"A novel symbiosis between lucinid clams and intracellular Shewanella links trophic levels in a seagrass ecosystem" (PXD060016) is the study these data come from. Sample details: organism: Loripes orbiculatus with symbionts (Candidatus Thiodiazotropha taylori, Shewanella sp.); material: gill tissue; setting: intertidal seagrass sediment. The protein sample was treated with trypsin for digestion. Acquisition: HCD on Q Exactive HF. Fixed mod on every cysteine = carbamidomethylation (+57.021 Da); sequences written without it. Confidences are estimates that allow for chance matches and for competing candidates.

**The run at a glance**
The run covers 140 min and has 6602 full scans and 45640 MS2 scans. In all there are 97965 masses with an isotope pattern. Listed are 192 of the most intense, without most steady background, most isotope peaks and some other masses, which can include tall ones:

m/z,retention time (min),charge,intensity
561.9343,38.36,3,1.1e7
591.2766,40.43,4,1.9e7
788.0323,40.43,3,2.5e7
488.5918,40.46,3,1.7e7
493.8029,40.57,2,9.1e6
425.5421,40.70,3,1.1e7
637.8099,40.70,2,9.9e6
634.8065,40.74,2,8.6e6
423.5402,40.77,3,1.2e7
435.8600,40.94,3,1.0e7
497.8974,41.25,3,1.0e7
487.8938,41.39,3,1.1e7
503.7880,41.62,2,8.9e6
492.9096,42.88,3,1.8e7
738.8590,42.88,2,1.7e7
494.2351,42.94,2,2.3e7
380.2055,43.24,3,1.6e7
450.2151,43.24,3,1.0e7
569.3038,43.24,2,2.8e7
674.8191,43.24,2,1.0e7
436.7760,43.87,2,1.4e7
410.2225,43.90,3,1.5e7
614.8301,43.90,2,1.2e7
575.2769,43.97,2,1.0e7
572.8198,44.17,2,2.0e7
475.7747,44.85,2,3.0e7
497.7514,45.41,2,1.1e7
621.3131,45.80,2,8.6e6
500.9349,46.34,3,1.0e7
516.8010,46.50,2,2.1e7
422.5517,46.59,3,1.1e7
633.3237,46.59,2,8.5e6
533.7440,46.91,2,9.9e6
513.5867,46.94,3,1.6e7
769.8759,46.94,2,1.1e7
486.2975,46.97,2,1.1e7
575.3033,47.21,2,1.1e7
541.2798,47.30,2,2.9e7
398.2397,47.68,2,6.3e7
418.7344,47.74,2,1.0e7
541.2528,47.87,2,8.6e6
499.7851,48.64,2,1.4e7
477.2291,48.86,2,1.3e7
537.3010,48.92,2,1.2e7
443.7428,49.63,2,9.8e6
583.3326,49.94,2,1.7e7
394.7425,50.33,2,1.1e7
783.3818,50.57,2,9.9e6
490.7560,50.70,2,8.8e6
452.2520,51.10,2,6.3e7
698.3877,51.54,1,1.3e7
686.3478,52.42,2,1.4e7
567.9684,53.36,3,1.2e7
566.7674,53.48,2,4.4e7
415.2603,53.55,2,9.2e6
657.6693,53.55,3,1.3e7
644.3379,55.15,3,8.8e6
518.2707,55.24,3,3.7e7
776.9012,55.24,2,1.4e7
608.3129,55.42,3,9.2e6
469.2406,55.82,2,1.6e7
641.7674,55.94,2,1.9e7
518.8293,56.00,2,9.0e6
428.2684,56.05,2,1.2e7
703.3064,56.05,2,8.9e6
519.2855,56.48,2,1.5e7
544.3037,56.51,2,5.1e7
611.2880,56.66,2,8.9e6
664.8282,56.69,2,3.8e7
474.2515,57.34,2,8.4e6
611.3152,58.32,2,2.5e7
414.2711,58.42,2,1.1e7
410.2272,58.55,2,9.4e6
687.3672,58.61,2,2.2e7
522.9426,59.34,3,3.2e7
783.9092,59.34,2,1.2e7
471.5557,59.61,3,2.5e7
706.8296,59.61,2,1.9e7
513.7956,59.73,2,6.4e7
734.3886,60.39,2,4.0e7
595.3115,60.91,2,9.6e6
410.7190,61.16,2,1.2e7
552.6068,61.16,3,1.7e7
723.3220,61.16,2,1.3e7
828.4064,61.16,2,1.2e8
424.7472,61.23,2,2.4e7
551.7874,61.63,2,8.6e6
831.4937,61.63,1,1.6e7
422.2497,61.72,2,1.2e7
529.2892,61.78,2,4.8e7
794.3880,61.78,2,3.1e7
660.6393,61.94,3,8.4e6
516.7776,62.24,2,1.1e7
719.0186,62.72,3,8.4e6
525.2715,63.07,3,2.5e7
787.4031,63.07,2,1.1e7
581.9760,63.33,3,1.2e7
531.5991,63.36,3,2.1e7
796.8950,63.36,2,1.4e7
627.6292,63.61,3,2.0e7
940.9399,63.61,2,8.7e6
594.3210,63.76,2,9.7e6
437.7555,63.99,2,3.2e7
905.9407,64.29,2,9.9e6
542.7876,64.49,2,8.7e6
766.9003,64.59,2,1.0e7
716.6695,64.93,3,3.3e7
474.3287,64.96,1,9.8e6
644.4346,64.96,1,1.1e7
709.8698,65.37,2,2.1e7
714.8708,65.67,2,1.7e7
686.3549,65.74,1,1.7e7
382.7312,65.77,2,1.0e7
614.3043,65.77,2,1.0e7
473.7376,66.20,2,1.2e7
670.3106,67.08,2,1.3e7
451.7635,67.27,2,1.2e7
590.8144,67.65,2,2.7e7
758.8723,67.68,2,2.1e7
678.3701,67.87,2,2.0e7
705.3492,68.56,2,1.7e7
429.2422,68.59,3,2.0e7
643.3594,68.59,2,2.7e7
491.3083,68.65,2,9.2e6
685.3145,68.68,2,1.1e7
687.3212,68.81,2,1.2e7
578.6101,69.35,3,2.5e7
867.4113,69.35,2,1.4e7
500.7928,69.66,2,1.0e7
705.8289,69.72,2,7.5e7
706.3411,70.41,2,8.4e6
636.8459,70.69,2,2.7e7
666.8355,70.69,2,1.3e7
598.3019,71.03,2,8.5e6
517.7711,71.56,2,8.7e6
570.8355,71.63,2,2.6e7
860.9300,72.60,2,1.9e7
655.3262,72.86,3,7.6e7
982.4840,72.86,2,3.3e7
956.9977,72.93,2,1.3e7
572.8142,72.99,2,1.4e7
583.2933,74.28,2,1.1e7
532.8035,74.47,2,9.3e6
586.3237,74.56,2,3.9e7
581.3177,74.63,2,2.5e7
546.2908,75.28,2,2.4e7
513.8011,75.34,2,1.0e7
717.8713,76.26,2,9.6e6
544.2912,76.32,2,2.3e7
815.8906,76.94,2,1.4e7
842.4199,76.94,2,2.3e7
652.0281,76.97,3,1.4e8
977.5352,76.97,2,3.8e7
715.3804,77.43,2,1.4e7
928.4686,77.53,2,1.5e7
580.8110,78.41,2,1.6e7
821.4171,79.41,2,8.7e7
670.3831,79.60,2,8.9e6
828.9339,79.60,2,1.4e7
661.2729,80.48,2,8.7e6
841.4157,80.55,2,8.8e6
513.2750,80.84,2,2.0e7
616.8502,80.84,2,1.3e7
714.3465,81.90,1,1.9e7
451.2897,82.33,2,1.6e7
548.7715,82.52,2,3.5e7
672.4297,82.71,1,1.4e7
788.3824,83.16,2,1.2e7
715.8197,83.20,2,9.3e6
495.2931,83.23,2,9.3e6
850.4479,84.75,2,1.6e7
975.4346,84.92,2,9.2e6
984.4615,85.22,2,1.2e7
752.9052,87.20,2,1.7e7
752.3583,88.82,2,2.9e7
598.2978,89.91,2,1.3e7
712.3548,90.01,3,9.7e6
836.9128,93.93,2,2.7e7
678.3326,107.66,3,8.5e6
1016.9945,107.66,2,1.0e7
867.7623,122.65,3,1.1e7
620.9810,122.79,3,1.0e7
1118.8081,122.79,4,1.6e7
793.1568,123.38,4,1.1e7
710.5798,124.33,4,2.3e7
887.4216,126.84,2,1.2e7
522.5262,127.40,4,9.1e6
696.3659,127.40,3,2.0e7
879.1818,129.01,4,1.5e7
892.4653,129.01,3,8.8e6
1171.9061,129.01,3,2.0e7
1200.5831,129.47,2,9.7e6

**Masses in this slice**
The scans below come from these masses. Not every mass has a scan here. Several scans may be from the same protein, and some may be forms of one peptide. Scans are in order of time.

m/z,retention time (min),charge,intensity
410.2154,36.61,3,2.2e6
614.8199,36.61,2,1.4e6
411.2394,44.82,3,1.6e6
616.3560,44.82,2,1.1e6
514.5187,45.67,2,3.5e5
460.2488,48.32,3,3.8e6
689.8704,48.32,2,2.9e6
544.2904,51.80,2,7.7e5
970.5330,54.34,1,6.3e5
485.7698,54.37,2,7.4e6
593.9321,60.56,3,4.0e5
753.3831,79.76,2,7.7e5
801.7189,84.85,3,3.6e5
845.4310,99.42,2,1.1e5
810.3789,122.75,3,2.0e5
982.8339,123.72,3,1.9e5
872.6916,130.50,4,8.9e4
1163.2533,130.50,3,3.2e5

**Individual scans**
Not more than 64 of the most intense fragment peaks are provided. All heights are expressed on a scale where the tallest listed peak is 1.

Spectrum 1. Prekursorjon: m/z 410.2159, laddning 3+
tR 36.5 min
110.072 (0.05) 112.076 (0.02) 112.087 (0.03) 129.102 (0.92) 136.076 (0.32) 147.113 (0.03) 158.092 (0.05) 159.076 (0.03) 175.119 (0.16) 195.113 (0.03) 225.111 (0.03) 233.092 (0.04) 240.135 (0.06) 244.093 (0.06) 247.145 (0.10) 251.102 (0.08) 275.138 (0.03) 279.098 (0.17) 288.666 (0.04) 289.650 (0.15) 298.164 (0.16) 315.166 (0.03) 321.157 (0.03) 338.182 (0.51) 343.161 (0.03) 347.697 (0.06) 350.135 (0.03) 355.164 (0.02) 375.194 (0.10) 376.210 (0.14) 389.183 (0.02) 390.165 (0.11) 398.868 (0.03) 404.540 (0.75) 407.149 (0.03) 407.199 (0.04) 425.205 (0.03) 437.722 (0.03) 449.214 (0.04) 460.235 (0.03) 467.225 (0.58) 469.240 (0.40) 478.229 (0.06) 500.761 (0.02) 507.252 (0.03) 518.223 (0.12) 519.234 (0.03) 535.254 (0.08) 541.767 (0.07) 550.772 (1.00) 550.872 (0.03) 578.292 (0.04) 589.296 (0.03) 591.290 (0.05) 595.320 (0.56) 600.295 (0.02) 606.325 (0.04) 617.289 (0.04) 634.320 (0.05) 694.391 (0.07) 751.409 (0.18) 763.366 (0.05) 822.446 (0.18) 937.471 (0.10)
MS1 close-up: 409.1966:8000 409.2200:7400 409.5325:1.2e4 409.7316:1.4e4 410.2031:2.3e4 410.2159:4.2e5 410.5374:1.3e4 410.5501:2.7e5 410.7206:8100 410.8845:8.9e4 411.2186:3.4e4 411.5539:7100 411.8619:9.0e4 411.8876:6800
Fragment assignments:
175.119	y1
338.182	y2
467.225	y3
595.320	y4
298.164	y4++
694.391	y5
347.697	y5++
751.409	y6
376.210	y6++
822.446	y7
937.471	y8
469.240	y8++
550.772	y9++
478.229	b4
535.254	b5
634.320	b6
158.092	y1-NH3
321.157	y2-NH3
449.214	y3-H2O
225.111	y3-H2O++
578.292	y4-NH3
289.650	y4-NH3++
460.235	y8-H2O++
541.767	y9-H2O++
275.138	b2-NH3
389.183	b3-H2O
390.165	b3-NH3
518.223	b5-NH3
617.289	b6-NH3
437.722	b8-NH3++
606.325	a6
404.540	parent-NH3+++
244.093	DAG internal
251.102	YD-CO internal
279.098	YD internal
343.161	DAGV internal
350.135	YDA internal
112.087	immonium R-NH3
136.076	immonium Y
Peptide call: KYDAGVKEYR
Confidence in the match: 99%
Protein: Ribulose bisphosphate carboxylase large chain (cbbL, A0A944M9Q7, Candidatus Thiodiazotropha)

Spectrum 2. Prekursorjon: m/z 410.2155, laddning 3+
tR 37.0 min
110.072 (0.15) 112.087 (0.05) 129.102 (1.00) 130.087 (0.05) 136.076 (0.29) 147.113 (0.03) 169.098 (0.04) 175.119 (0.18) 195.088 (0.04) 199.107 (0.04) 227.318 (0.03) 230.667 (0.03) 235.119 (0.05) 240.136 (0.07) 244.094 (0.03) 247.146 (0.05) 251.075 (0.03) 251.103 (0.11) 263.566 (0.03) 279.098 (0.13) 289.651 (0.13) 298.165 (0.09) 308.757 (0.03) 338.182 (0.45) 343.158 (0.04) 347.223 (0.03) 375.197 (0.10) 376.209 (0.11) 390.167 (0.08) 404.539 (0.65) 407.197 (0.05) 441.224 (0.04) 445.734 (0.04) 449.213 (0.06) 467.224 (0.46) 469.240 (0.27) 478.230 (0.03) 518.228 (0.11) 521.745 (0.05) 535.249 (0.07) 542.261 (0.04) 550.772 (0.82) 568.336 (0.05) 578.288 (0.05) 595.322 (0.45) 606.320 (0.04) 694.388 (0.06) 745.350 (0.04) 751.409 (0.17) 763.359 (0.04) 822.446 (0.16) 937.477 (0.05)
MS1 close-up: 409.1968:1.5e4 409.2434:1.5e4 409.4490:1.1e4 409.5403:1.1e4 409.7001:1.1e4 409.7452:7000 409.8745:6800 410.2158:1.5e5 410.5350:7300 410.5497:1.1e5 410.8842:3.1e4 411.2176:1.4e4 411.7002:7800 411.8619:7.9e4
The same precursor as scan 1 and at about the same time. Recurring here: that scan's y4++, y5, y6, y6++, y7, y8, y8++ and y9++.
Fragment assignments:
175.119	y1
338.182	y2
467.224	y3
595.322	y4
298.165	y4++
694.388	y5
751.409	y6
376.209	y6++
822.446	y7
937.477	y8
469.240	y8++
550.772	y9++
407.197	b3
478.230	b4
535.249	b5
449.213	y3-H2O
578.288	y4-NH3
289.651	y4-NH3++
542.261	y9-NH3++
390.167	b3-NH3
518.228	b5-NH3
404.539	parent-NH3+++
244.094	DAG internal
251.103	YD-CO internal
279.098	YD internal
343.158	DAGV internal
112.087	immonium R-NH3
136.076	immonium Y
Peptide call: KYDAGVKEYR
Confidence in the match: 99%
Protein: Ribulose bisphosphate carboxylase large chain (cbbL, A0A944M9Q7, Candidatus Thiodiazotropha)

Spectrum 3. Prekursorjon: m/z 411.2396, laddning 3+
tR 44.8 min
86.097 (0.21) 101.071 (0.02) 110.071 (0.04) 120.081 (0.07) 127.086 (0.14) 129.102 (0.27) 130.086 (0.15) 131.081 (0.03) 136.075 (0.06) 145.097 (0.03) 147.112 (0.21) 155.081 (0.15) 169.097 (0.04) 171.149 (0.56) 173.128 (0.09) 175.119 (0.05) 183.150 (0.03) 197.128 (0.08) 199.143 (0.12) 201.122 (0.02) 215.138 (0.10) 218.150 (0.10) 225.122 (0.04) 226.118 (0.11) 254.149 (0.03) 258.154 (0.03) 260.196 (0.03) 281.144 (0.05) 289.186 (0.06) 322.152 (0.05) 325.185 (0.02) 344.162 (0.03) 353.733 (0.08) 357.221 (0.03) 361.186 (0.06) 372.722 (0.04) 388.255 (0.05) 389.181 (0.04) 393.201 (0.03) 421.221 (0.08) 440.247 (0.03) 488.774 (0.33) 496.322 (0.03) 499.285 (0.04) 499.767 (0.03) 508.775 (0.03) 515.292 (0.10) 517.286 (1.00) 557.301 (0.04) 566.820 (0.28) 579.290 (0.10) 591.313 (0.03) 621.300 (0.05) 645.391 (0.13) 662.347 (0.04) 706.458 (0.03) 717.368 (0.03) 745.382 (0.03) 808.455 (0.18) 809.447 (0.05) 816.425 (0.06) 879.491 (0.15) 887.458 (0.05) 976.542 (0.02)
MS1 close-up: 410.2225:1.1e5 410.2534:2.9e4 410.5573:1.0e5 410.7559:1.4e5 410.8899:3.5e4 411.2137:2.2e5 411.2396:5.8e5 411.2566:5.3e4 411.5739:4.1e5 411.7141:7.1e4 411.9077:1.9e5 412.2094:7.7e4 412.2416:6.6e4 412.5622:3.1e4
Fragment assignments:
147.112	y1
218.150	y2
289.186	y3
145.097	y3++
388.255	y4
645.391	y6
808.455	y7
879.491	y8
440.247	y8++
976.542	y9
488.774	y9++
517.286	y10++
566.820	y11++
199.143	b2
129.102	y1-H2O
130.086	y1-NH3
201.122	y2-NH3
499.285	y5-H2O
508.775	y10-NH3++
171.149	a2
127.086	GP-CO internal
155.081	GP internal
169.097	PA internal
226.118	GPA internal
254.149	VGP internal
325.185	VGPA internal
389.181	GPAY internal
136.075	immonium Y
Peptide call: VVGPAYKEVAAK
Confidence in the match: 99%
Protein: Cytochrome c-551 (JAZ07_24535, A0A9E4U1U5, Candidatus Thiodiazotropha)

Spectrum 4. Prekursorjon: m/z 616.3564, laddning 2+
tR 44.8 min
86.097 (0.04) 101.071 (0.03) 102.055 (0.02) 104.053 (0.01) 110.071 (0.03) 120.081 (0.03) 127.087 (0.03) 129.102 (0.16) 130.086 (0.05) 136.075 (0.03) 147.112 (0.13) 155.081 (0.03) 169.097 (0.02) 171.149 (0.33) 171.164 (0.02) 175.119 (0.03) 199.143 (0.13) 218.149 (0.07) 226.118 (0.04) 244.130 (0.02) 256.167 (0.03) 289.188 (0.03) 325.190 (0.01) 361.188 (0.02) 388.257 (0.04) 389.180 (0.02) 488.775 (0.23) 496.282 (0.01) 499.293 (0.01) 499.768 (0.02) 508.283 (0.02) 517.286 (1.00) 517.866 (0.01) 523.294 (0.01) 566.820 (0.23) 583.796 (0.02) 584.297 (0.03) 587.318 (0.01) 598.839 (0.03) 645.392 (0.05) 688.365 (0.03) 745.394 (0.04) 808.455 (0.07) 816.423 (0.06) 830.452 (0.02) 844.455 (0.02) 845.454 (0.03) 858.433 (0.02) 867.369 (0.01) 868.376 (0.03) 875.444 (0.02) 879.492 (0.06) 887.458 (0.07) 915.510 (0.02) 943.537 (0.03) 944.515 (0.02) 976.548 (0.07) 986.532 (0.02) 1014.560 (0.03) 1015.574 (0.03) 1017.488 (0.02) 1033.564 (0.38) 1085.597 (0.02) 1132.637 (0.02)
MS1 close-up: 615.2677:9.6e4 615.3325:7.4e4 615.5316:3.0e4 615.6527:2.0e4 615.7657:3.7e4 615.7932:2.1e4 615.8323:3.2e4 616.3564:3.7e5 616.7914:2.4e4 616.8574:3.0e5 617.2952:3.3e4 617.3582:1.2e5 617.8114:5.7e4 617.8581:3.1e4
Same neutral mass as scan 3, at another charge and at about the same time. Shared peaks include that scan's y4, y6, y7, y8, y9, y9++, y10++ and y11++.
Fragment assignments:
147.112	y1
218.149	y2
289.188	y3
388.257	y4
645.392	y6
808.455	y7
879.492	y8
976.548	y9
488.775	y9++
1033.564	y10
517.286	y10++
1132.637	y11
566.820	y11++
199.143	b2
256.167	b3
587.318	b6
844.455	b8
1014.560	b10
1085.597	b11
129.102	y1-H2O
130.086	y1-NH3
508.283	y10-H2O++
171.149	a2
127.087	GP-CO internal
155.081	GP internal
169.097	PA internal
226.118	GPA internal
389.180	GPAY internal
688.365	PAYKEV internal
102.055	immonium E
136.075	immonium Y
Peptide call: VVGPAYKEVAAK
Confidence in the match: 99%
Protein: Cytochrome c-551 (JAZ07_24535, A0A9E4U1U5, Candidatus Thiodiazotropha)

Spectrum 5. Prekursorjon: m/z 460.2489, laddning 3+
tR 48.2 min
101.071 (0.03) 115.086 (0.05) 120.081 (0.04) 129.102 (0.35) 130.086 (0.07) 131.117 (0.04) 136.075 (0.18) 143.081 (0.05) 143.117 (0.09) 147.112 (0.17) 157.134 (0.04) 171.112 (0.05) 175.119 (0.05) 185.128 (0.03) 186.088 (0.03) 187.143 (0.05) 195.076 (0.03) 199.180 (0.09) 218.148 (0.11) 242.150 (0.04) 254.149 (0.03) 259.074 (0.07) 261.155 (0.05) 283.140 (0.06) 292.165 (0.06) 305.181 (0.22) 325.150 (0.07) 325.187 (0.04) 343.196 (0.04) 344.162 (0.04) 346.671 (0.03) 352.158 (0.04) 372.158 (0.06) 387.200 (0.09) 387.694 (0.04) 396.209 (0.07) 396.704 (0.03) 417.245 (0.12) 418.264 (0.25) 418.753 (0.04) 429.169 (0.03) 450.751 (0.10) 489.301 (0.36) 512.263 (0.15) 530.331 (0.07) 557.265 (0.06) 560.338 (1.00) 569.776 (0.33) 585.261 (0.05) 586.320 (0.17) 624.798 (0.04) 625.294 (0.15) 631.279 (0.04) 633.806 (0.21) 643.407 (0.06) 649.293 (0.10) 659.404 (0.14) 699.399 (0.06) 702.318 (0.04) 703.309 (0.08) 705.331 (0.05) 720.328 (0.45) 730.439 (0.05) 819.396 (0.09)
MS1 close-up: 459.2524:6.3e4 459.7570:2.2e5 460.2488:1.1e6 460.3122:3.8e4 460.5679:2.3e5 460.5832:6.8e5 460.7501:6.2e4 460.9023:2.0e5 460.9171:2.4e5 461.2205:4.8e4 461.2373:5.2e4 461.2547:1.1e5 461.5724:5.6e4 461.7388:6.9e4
Fragment assignments:
147.112	y1
218.148	y2
305.181	y3
418.264	y4
489.301	y5
560.338	y6
659.404	y7
730.439	y8
292.165	b2
649.293	b6
325.150	b6++
720.328	b7
819.396	b8
129.102	y1-H2O
130.086	y1-NH3
631.279	b6-H2O
702.318	b7-H2O
703.309	b7-NH3
352.158	b7-NH3++
115.086	AA-CO internal
143.081	AA internal
143.117	AV-CO internal
157.134	AL-CO internal
171.112	AV internal
185.128	AL internal
186.088	GQ internal
242.150	AVA internal
343.196	AALS internal
101.071	immonium Q
136.075	immonium Y
Peptide call: YKGQGDAVAALSAK
Confidence in the match: 99%
Protein: Cytochrome c-551 (JAZ07_24535, A0A9E4U1U5, Candidatus Thiodiazotropha)

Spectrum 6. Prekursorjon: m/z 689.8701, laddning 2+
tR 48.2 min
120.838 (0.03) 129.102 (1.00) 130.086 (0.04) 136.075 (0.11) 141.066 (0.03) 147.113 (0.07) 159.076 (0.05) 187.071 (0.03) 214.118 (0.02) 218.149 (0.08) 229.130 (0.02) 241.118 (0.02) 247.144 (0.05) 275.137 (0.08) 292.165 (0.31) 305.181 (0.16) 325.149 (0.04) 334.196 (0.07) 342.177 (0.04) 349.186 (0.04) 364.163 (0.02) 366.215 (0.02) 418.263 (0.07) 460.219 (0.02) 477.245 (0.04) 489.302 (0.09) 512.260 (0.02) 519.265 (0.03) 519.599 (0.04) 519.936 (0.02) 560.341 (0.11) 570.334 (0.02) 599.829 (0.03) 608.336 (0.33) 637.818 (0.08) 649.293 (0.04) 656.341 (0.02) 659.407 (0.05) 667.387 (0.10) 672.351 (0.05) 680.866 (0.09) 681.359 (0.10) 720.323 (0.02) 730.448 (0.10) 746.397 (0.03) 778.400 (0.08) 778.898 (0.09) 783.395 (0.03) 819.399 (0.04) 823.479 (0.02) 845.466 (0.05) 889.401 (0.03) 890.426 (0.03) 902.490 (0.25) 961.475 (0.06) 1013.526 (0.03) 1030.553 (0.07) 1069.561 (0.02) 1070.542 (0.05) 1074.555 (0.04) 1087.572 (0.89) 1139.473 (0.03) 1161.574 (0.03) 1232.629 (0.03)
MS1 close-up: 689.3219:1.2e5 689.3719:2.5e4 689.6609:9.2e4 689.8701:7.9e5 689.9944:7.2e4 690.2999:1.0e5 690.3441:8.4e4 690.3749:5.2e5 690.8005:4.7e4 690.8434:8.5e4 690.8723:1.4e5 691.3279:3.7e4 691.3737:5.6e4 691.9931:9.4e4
The same neutral mass as scan 5, at another charge and at about the same time. Shared peaks include that scan's y1, y2, y3, y4, y5, y6, y7 and y8.
Fragment assignments:
147.113	y1
218.149	y2
305.181	y3
418.263	y4
489.302	y5
560.341	y6
659.407	y7
730.448	y8
845.466	y9
902.490	y10
1030.553	y11
1087.572	y12
608.336	y13++
292.165	b2
349.186	b3
477.245	b4
649.293	b6
720.323	b7
819.399	b8
890.426	b9
961.475	b10
1074.555	b11
1161.574	b12
1232.629	b13
129.102	y1-H2O
130.086	y1-NH3
1013.526	y11-NH3
1069.561	y12-H2O
1070.542	y12-NH3
599.829	y13-NH3++
275.137	b2-NH3
460.219	b4-NH3
680.866	parent-H2O++
681.359	parent-NH3++
141.066	SA-H2O internal
159.076	SA internal
187.071	DA internal
136.075	immonium Y
Peptide call: YKGQGDAVAALSAK
Confidence in the match: 99%
Protein: Cytochrome c-551 (JAZ07_24535, A0A9E4U1U5, Candidatus Thiodiazotropha)

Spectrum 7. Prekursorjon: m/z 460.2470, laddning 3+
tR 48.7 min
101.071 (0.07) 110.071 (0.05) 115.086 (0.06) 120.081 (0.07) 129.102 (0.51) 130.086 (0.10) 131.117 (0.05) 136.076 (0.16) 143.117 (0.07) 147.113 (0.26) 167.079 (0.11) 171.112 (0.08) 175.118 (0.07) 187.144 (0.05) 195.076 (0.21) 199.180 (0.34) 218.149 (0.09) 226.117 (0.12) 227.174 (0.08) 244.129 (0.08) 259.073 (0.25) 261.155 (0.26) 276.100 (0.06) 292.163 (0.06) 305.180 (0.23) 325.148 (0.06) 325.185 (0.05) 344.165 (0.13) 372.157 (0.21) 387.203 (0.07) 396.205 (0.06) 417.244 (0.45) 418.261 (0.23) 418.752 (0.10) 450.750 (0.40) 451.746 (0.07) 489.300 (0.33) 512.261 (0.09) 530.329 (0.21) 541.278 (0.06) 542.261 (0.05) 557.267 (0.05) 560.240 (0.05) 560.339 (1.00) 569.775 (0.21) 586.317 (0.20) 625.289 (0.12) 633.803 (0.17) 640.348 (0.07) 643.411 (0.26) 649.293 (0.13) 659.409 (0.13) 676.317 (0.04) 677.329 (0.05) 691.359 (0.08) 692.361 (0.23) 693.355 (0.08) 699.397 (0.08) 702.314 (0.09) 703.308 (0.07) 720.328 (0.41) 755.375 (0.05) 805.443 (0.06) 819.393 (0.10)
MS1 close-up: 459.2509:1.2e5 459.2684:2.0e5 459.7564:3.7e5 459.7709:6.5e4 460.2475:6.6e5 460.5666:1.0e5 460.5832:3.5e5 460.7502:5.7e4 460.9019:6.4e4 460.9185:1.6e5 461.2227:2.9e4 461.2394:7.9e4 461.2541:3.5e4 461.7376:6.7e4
The same precursor as scan 5 and at about the same time. Recurring here: that scan's b8, y1, y2, y3, y4, y5, y6 and y7.
Fragment assignments:
147.113	y1
218.149	y2
305.180	y3
418.261	y4
489.300	y5
560.339	y6
659.409	y7
451.746	y10++
292.163	b2
649.293	b6
325.148	b6++
720.328	b7
819.393	b8
129.102	y1-H2O
130.086	y1-NH3
702.314	b7-H2O
703.308	b7-NH3
101.071	immonium Q
136.076	immonium Y
Peptide call: YKGQGDAVAALSAK
Confidence in the match: 90%
Protein: Cytochrome c-551 (JAZ07_24535, A0A9E4U1U5, Candidatus Thiodiazotropha)

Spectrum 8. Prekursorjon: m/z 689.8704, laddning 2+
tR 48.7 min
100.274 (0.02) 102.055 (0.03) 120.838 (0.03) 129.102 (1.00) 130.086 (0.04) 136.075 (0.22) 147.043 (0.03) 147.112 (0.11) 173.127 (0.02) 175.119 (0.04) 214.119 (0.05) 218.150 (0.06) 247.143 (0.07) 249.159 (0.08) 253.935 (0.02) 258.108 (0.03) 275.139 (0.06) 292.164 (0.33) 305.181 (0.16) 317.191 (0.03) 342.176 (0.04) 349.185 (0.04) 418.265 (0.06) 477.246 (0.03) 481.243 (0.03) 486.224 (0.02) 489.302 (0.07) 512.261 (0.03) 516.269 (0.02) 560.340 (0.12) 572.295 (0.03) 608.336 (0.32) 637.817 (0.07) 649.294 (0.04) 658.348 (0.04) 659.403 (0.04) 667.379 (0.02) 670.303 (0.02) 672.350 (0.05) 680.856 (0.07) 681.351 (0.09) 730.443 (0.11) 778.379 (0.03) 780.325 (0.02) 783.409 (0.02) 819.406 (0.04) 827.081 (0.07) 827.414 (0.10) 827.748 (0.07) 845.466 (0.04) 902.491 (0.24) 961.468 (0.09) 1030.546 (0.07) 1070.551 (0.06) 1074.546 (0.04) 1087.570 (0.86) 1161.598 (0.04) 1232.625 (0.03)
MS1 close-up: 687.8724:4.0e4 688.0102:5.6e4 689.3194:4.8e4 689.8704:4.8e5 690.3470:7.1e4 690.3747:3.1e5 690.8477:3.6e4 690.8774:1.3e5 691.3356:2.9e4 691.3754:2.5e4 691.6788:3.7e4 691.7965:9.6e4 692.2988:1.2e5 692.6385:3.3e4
The same precursor as scan 6 and at about the same time. Shared peaks include that scan's y6, y7, y8, y9, y10, y11, y12 and y13++.
Fragment assignments:
147.112	y1
218.150	y2
305.181	y3
418.265	y4
489.302	y5
560.340	y6
659.403	y7
730.443	y8
845.466	y9
902.491	y10
1030.546	y11
1087.570	y12
608.336	y13++
292.164	b2
349.185	b3
477.246	b4
649.294	b6
819.406	b8
961.468	b10
481.243	b10++
1074.546	b11
1161.598	b12
1232.625	b13
129.102	y1-H2O
130.086	y1-NH3
1070.551	y12-NH3
275.139	b2-NH3
572.295	b12-H2O++
680.856	parent-H2O++
681.351	parent-NH3++
136.075	immonium Y
Peptide call: YKGQGDAVAALSAK
Confidence in the match: 99%
Protein: Cytochrome c-551 (JAZ07_24535, A0A9E4U1U5, Candidatus Thiodiazotropha)

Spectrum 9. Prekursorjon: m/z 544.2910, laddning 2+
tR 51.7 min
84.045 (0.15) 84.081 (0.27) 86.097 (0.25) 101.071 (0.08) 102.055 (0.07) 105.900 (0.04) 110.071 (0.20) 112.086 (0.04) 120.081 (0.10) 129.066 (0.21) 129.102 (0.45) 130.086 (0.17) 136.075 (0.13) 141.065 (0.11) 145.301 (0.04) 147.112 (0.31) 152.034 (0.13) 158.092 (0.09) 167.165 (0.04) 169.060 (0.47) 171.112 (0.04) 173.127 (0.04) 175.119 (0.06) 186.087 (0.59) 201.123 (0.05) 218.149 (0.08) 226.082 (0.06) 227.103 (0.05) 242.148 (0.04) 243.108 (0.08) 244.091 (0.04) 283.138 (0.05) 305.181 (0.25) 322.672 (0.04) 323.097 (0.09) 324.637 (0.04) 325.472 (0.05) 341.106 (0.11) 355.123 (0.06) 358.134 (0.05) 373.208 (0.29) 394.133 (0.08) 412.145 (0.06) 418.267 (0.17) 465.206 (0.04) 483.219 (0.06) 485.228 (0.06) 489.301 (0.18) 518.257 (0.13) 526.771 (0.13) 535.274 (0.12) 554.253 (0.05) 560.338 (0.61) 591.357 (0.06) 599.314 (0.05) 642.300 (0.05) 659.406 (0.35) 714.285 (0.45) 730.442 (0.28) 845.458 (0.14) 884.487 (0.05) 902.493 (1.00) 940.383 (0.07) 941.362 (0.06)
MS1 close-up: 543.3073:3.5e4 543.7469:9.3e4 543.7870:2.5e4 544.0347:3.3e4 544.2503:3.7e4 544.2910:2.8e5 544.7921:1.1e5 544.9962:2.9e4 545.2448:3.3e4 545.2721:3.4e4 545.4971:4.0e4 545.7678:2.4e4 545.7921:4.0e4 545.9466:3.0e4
Compared with scan 7, this peptide measures about 291.15 Da lighter. Recurring here: scan 7's y1, y2, y3, y4, y5, y6 and y7. Moved by the same mass: scan 7's b6 to 358.134 (b4 here).
Fragment assignments:
147.112	y1
218.149	y2
305.181	y3
418.267	y4
489.301	y5
560.338	y6
659.406	y7
730.442	y8
902.493	y10
186.087	b2
243.108	b3
358.134	b4
129.102	y1-H2O
130.086	y1-NH3
201.123	y2-NH3
884.487	y10-H2O
169.060	b2-NH3
226.082	b3-NH3
341.106	b4-NH3
412.145	b5-NH3
158.092	a2
171.112	AV internal
242.148	AVA internal
244.091	GDA internal
84.045	immonium Q-NH3
84.081	immonium K-NH3
86.097	immonium L/I
101.071	immonium Q
Peptide call: GQGDAVAALSAK
Confidence in the match: 99%
Protein: Cytochrome c-551 (JAZ07_24535, A0A9E4U1U5, Candidatus Thiodiazotropha)

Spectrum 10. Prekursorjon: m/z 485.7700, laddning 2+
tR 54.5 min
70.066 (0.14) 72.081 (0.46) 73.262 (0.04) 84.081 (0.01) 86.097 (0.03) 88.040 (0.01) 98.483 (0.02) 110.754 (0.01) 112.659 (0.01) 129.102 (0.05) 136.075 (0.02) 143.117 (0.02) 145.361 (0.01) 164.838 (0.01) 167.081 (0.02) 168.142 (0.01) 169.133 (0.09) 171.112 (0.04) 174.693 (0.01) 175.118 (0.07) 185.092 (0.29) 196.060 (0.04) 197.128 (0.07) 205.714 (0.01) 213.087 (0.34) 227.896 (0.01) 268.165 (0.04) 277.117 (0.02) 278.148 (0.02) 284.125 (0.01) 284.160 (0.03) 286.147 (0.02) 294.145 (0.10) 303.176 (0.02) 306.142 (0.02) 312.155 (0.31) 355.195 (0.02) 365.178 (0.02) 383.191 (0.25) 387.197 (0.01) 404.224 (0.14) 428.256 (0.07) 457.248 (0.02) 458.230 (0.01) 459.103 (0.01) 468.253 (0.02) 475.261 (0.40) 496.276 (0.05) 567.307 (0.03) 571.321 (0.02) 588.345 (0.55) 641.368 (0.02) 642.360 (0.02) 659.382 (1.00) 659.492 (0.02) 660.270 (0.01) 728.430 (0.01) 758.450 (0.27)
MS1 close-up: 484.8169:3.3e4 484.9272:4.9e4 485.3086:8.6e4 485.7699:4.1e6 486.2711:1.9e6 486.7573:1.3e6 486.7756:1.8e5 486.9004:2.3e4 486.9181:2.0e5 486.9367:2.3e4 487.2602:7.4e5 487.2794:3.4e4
Fragment assignments:
175.118	y1
303.176	y2
404.224	y3
475.261	y4
588.345	y5
659.382	y6
758.450	y7
428.256	y8++
213.087	b2
312.155	b3
383.191	b4
496.276	b5
567.307	b6
286.147	y2-NH3
387.197	y3-NH3
457.248	y4-H2O
458.230	y4-NH3
571.321	y5-NH3
641.368	y6-H2O
642.360	y6-NH3
294.145	b3-H2O
365.178	b4-H2O
88.040	a1
185.092	a2
284.160	a3
355.195	a4
143.117	VA-CO internal
169.133	PV-CO internal
171.112	VA internal
197.128	PV internal
268.165	PVA internal
70.066	immonium P
72.081	immonium V
86.097	immonium L/I
Peptide call: DPVALATQR
Confidence in the match: 99%
Protein: Cytochrome c-551 (JAZ07_24535, A0A9E4U1U5, Candidatus Thiodiazotropha)

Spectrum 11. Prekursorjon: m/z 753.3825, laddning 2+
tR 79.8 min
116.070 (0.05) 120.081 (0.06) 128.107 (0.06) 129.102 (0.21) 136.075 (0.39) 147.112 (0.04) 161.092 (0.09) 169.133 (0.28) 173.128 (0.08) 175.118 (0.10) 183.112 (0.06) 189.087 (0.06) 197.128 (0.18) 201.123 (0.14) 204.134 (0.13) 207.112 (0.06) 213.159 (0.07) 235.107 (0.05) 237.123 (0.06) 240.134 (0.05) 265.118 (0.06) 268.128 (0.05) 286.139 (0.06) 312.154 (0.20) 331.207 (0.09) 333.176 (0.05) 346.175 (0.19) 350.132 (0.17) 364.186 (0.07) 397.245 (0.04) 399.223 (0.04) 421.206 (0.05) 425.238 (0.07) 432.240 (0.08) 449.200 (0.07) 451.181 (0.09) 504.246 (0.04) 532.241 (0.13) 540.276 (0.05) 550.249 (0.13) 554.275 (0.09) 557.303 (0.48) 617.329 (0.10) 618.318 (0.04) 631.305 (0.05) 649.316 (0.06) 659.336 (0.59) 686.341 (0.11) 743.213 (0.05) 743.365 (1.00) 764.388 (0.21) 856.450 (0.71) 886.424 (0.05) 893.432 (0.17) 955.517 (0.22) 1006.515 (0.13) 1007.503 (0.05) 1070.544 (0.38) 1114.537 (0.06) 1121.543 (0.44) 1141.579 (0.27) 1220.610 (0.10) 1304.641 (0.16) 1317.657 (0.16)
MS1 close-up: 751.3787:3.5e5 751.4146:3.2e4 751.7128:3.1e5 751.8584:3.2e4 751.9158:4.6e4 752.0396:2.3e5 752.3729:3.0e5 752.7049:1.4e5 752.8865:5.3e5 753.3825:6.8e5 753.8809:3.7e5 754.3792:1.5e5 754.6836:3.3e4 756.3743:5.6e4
Fragment assignments:
204.134	y2
333.176	y3
432.240	y4
617.329	y6
764.388	y7
893.432	y8
1006.515	y9
1121.543	y10
1220.610	y11
1317.657	y12
659.336	y12++
189.087	b2
286.139	b3
268.128	b3-H2O
161.092	a2
312.154	PVD internal
425.238	PVDL internal
120.081	immonium F
Peptide call: STPVDLEFGQVEKG
Confidence in the match: 90%
Protein: Transcription termination/antitermination protein NusG (nusG, A0A9E4KD99, Candidatus Thiodiazotropha)

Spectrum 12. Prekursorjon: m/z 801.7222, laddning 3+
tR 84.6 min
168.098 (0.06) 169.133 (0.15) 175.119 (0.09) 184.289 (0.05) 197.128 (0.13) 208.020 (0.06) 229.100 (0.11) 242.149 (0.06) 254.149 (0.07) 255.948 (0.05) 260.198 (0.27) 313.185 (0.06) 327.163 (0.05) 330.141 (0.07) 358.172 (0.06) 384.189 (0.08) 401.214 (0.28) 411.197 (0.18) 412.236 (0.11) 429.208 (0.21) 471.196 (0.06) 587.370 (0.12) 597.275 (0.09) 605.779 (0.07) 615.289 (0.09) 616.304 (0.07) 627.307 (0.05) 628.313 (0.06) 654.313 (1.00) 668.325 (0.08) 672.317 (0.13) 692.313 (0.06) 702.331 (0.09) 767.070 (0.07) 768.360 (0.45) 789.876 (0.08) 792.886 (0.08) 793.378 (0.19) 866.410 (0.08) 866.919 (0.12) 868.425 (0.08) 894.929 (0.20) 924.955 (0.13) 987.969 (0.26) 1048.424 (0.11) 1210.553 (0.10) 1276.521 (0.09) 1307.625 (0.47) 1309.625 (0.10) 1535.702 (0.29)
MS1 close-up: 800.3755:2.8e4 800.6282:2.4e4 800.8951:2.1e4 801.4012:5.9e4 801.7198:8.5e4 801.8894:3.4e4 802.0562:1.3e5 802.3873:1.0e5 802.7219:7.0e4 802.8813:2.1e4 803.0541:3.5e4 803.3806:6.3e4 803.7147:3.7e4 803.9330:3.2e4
Fragment assignments:
260.198	y2
692.313	y6
1210.553	y11
605.779	y11++
1307.625	y12
654.313	y12++
1535.702	y14
768.360	y14++
866.410	y16++
894.929	y17++
987.969	y18++
330.141	b5
429.208	b6
615.289	b7
672.317	b8
868.425	b10
411.197	b6-H2O
597.275	b7-H2O
401.214	a6
169.133	PV-CO internal
197.128	PV internal
229.100	PM internal
254.149	GPV internal
866.919	y16++ M+1
Peptide call: AGGSGVWGPVPMPPNAHVSDDDIK
Confidence in the match: 90%
Protein: Cytochrome c-551 (JAZ07_24535, A0A9E4U1U5, Candidatus Thiodiazotropha)

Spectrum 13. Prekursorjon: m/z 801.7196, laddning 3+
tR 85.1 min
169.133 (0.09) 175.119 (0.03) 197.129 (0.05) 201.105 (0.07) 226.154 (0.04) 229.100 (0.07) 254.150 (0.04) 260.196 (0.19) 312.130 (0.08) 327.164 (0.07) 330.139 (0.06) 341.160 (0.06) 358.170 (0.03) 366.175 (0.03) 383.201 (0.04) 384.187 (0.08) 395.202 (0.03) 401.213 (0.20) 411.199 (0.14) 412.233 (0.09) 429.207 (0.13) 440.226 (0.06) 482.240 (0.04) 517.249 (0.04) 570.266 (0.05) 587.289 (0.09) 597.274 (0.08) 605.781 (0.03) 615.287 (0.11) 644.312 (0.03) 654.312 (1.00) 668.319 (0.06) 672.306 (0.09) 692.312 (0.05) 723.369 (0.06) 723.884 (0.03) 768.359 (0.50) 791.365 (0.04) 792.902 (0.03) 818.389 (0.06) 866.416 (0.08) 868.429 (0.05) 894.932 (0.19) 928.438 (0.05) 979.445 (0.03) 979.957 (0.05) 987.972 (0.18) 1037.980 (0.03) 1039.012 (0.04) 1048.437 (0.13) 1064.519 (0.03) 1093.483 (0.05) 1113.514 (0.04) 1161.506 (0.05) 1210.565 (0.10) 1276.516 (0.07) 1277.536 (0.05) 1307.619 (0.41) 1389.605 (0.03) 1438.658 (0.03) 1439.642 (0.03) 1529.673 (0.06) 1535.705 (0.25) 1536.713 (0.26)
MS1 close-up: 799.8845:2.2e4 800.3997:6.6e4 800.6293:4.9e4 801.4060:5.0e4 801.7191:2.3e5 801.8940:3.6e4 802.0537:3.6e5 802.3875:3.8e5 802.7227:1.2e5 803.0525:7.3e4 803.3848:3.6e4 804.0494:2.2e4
Same precursor as scan 12 and at about the same time. The peaks in common include that scan's y11++, y12, y12++, y14, y14++, y16++, y17++ and y18++.
Fragment assignments:
260.196	y2
692.312	y6
928.438	y8
1113.514	y10
1210.565	y11
605.781	y11++
1307.619	y12
654.312	y12++
1438.658	y13
1535.705	y14
768.359	y14++
866.416	y16++
894.932	y17++
987.972	y18++
330.139	b5
429.207	b6
615.287	b7
672.306	b8
868.429	b10
312.130	b5-H2O
411.199	b6-H2O
597.274	b7-H2O
401.213	a6
587.289	a7
644.312	a8
169.133	PV-CO internal
197.129	PV internal
201.105	PM-CO internal
229.100	PM internal
254.150	GPV internal
341.160	WGP internal
395.202	AHVS internal
440.226	VWGP internal
517.249	PPNAH internal
1536.713	y14 M+1
Peptide call: AGGSGVWGPVPMPPNAHVSDDDIK
Confidence in the match: 99%
Protein: Cytochrome c-551 (JAZ07_24535, A0A9E4U1U5, Candidatus Thiodiazotropha)

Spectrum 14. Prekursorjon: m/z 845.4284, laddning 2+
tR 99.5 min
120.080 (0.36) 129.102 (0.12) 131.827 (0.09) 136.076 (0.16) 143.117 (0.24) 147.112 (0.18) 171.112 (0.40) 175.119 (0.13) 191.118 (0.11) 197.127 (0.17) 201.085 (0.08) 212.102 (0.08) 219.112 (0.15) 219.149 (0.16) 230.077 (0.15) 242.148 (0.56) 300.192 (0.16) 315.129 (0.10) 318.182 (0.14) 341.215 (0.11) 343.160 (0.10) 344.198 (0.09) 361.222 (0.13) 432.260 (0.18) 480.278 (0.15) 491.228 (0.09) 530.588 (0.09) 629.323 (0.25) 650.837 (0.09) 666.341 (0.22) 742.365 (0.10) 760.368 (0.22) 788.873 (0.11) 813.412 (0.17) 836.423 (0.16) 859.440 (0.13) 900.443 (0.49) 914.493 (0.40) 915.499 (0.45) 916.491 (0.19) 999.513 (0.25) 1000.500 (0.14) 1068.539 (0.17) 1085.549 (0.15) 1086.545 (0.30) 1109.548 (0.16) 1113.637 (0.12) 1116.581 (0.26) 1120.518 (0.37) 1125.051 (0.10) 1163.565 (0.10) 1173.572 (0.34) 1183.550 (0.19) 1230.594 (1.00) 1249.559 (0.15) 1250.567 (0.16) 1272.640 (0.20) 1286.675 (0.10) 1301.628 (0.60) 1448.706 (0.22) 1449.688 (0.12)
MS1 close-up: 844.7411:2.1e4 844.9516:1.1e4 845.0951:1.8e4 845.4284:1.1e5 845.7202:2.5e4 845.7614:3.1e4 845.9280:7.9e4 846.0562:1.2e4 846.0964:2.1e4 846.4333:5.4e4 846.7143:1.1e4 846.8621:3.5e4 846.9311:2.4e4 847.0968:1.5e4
Fragment assignments:
147.112	y1
480.278	y4
666.341	y6
813.412	y7
900.443	y8
999.513	y9
1086.545	y10
1173.572	y11
1230.594	y12
1301.628	y13
1448.706	y14
760.368	y15++
171.112	b2
242.148	b3
129.102	y1-H2O
300.192	y3-NH3
1068.539	y10-H2O
143.117	a2
836.423	parent-H2O++
191.118	AF-CO internal
219.112	AF internal
120.080	immonium F
136.076	immonium Y
Peptide call: GLAFAGSSVSFGEYGLK
Confidence in the match: 99%
Protein: Large ribosomal subunit protein uL16 (rplP, A0A9E4P252, Candidatus Thiodiazotropha)

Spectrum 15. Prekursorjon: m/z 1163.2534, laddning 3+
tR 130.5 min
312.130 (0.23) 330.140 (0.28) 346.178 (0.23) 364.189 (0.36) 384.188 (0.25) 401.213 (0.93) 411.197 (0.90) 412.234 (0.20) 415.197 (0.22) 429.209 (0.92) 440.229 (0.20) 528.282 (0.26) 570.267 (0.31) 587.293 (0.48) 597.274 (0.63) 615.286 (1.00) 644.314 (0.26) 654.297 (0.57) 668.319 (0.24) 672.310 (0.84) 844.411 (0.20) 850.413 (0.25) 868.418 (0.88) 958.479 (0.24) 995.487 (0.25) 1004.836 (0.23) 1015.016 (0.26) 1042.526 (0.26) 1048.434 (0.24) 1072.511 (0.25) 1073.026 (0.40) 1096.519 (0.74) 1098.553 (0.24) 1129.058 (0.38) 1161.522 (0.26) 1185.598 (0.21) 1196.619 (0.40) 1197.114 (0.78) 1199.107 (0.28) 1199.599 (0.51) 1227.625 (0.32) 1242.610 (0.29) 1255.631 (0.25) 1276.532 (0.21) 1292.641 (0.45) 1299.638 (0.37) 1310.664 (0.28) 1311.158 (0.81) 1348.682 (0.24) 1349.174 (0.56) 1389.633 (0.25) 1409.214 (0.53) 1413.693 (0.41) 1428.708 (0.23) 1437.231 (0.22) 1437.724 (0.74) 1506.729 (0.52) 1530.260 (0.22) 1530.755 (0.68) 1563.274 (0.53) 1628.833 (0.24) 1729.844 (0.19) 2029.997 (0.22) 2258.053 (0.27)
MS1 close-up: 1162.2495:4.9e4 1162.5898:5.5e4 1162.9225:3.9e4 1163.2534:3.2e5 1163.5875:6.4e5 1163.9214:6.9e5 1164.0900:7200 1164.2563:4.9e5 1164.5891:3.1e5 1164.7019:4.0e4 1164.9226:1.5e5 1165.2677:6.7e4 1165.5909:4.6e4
Relative to scan 12, the neutral mass is about 1084.59 Da heavier. Recurring here: that scan's b5, b6, b7, b8 and b10. Moved by the same mass, divided by the ion's charge: that scan's y12++ to 1196.619 (y21++ here), y14++ to 1310.664 (y23++ here), y17++ to 1437.231 (y26++ here), y18++ to 1530.260 (y27++ here).
Fragment assignments:
364.189	y3
1042.526	y18++
1196.619	y21++
1310.664	y23++
1437.231	y26++
1530.260	y27++
330.140	b5
429.209	b6
615.286	b7
672.310	b8
868.418	b10
1096.519	b12
1242.610	b25++
1348.682	b27++
346.178	y3-H2O
1428.708	y26-NH3++
312.130	b5-H2O
411.197	b6-H2O
597.274	b7-H2O
654.297	b8-H2O
850.413	b10-H2O
401.213	a6
587.293	a7
644.314	a8
415.197	VEW internal
440.229	VWGP internal
528.282	IVEW internal
1197.114	y21++ M+1
1311.158	y23++ M+1
1349.174	b27++ M+1
1530.755	y27++ M+1
Peptide call: AGGSGVWGPVPMPPNAHVSDDDIKVIVEWIMTL
Confidence in the match: 90%
Protein: Cytochrome c-551 (JAZ07_24535, A0A9E4U1U5, Candidatus Thiodiazotropha)

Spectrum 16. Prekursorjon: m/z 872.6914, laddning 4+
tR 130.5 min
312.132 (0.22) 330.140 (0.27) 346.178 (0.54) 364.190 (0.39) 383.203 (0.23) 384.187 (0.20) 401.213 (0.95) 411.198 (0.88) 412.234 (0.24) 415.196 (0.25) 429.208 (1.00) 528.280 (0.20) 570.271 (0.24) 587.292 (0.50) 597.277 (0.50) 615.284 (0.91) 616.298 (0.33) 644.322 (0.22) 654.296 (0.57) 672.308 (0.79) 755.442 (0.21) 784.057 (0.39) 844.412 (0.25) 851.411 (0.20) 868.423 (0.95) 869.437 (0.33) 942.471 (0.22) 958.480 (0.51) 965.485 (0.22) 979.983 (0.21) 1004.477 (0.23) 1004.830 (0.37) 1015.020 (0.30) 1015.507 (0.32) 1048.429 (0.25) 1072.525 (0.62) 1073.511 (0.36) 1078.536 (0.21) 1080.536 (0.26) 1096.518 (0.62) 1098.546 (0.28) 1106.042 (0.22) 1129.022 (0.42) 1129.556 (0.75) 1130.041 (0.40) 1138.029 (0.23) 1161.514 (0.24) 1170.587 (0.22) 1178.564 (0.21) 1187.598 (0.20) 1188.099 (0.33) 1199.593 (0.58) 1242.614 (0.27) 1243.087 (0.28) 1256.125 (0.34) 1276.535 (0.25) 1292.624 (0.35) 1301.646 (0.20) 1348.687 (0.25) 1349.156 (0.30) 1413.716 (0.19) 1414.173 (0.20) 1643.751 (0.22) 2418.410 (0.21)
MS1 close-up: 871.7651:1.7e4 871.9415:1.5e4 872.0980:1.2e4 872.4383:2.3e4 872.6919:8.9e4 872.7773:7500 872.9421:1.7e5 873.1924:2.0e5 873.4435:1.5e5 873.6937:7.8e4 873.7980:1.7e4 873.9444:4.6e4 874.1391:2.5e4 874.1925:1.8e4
The same neutral mass as scan 15, at another charge and at about the same time. The peaks in common include scan 15's b6, b7, b8, b10, b12, b25++, b27++ and y3.
Fragment assignments:
364.190	y3
958.480	y26+++
330.140	b5
429.208	b6
615.284	b7
672.308	b8
868.423	b10
965.485	b11
1096.518	b12
1129.022	b23++
1242.614	b25++
1348.687	b27++
942.471	b28+++
1004.477	b29+++
346.178	y3-H2O
1187.598	y21-H2O++
1188.099	y21-NH3++
1301.646	y23-H2O++
312.132	b5-H2O
411.198	b6-H2O
597.277	b7-H2O
654.296	b8-H2O
401.213	a6
587.292	a7
415.196	VEW internal
528.280	IVEW internal
Peptide call: AGGSGVWGPVPMPPNAHVSDDDIKVIVEWIMTL
Confidence in the match: 90%
Protein: Cytochrome c-551 (JAZ07_24535, A0A9E4U1U5, Candidatus Thiodiazotropha)

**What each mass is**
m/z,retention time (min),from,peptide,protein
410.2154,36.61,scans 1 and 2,KYDAGVKEYR,cbbL
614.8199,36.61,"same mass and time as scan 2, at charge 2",KYDAGVKEYR,cbbL
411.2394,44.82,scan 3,VVGPAYKEVAAK,Cytochrome c-551 (A0A9E4U1U5)
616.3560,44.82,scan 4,VVGPAYKEVAAK,Cytochrome c-551 (A0A9E4U1U5)
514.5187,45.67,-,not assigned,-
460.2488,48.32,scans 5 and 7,YKGQGDAVAALSAK,Cytochrome c-551 (A0A9E4U1U5)
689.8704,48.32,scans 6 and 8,YKGQGDAVAALSAK,Cytochrome c-551 (A0A9E4U1U5)
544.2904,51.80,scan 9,GQGDAVAALSAK,Cytochrome c-551 (A0A9E4U1U5)
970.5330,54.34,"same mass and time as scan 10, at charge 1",DPVALATQR,Cytochrome c-551 (A0A9E4U1U5)
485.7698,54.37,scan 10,DPVALATQR,Cytochrome c-551 (A0A9E4U1U5)
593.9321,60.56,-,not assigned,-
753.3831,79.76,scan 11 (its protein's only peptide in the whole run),STPVDLEFGQVEKG,nusG (rests on one peptide)
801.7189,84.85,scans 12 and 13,AGGSGVWGPVPMPPNAHVSDDDIK,Cytochrome c-551 (A0A9E4U1U5)
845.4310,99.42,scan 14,GLAFAGSSVSFGEYGLK,rplP
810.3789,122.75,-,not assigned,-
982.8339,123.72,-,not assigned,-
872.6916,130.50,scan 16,AGGSGVWGPVPMPPNAHVSDDDIKVIVEWIMTL,Cytochrome c-551 (A0A9E4U1U5)
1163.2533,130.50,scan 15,AGGSGVWGPVPMPPNAHVSDDDIKVIVEWIMTL,Cytochrome c-551 (A0A9E4U1U5)

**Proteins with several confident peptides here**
- Scans 3, 4, 5, 6, 7, 8, 9, 10, 12, 13, 15 and 16: 6 peptides of Cytochrome c-551 (JAZ07_24535, A0A9E4U1U5, Candidatus Thiodiazotropha). These scans cover residues 24-32, 44-69 and 72-104 of its 104 residues.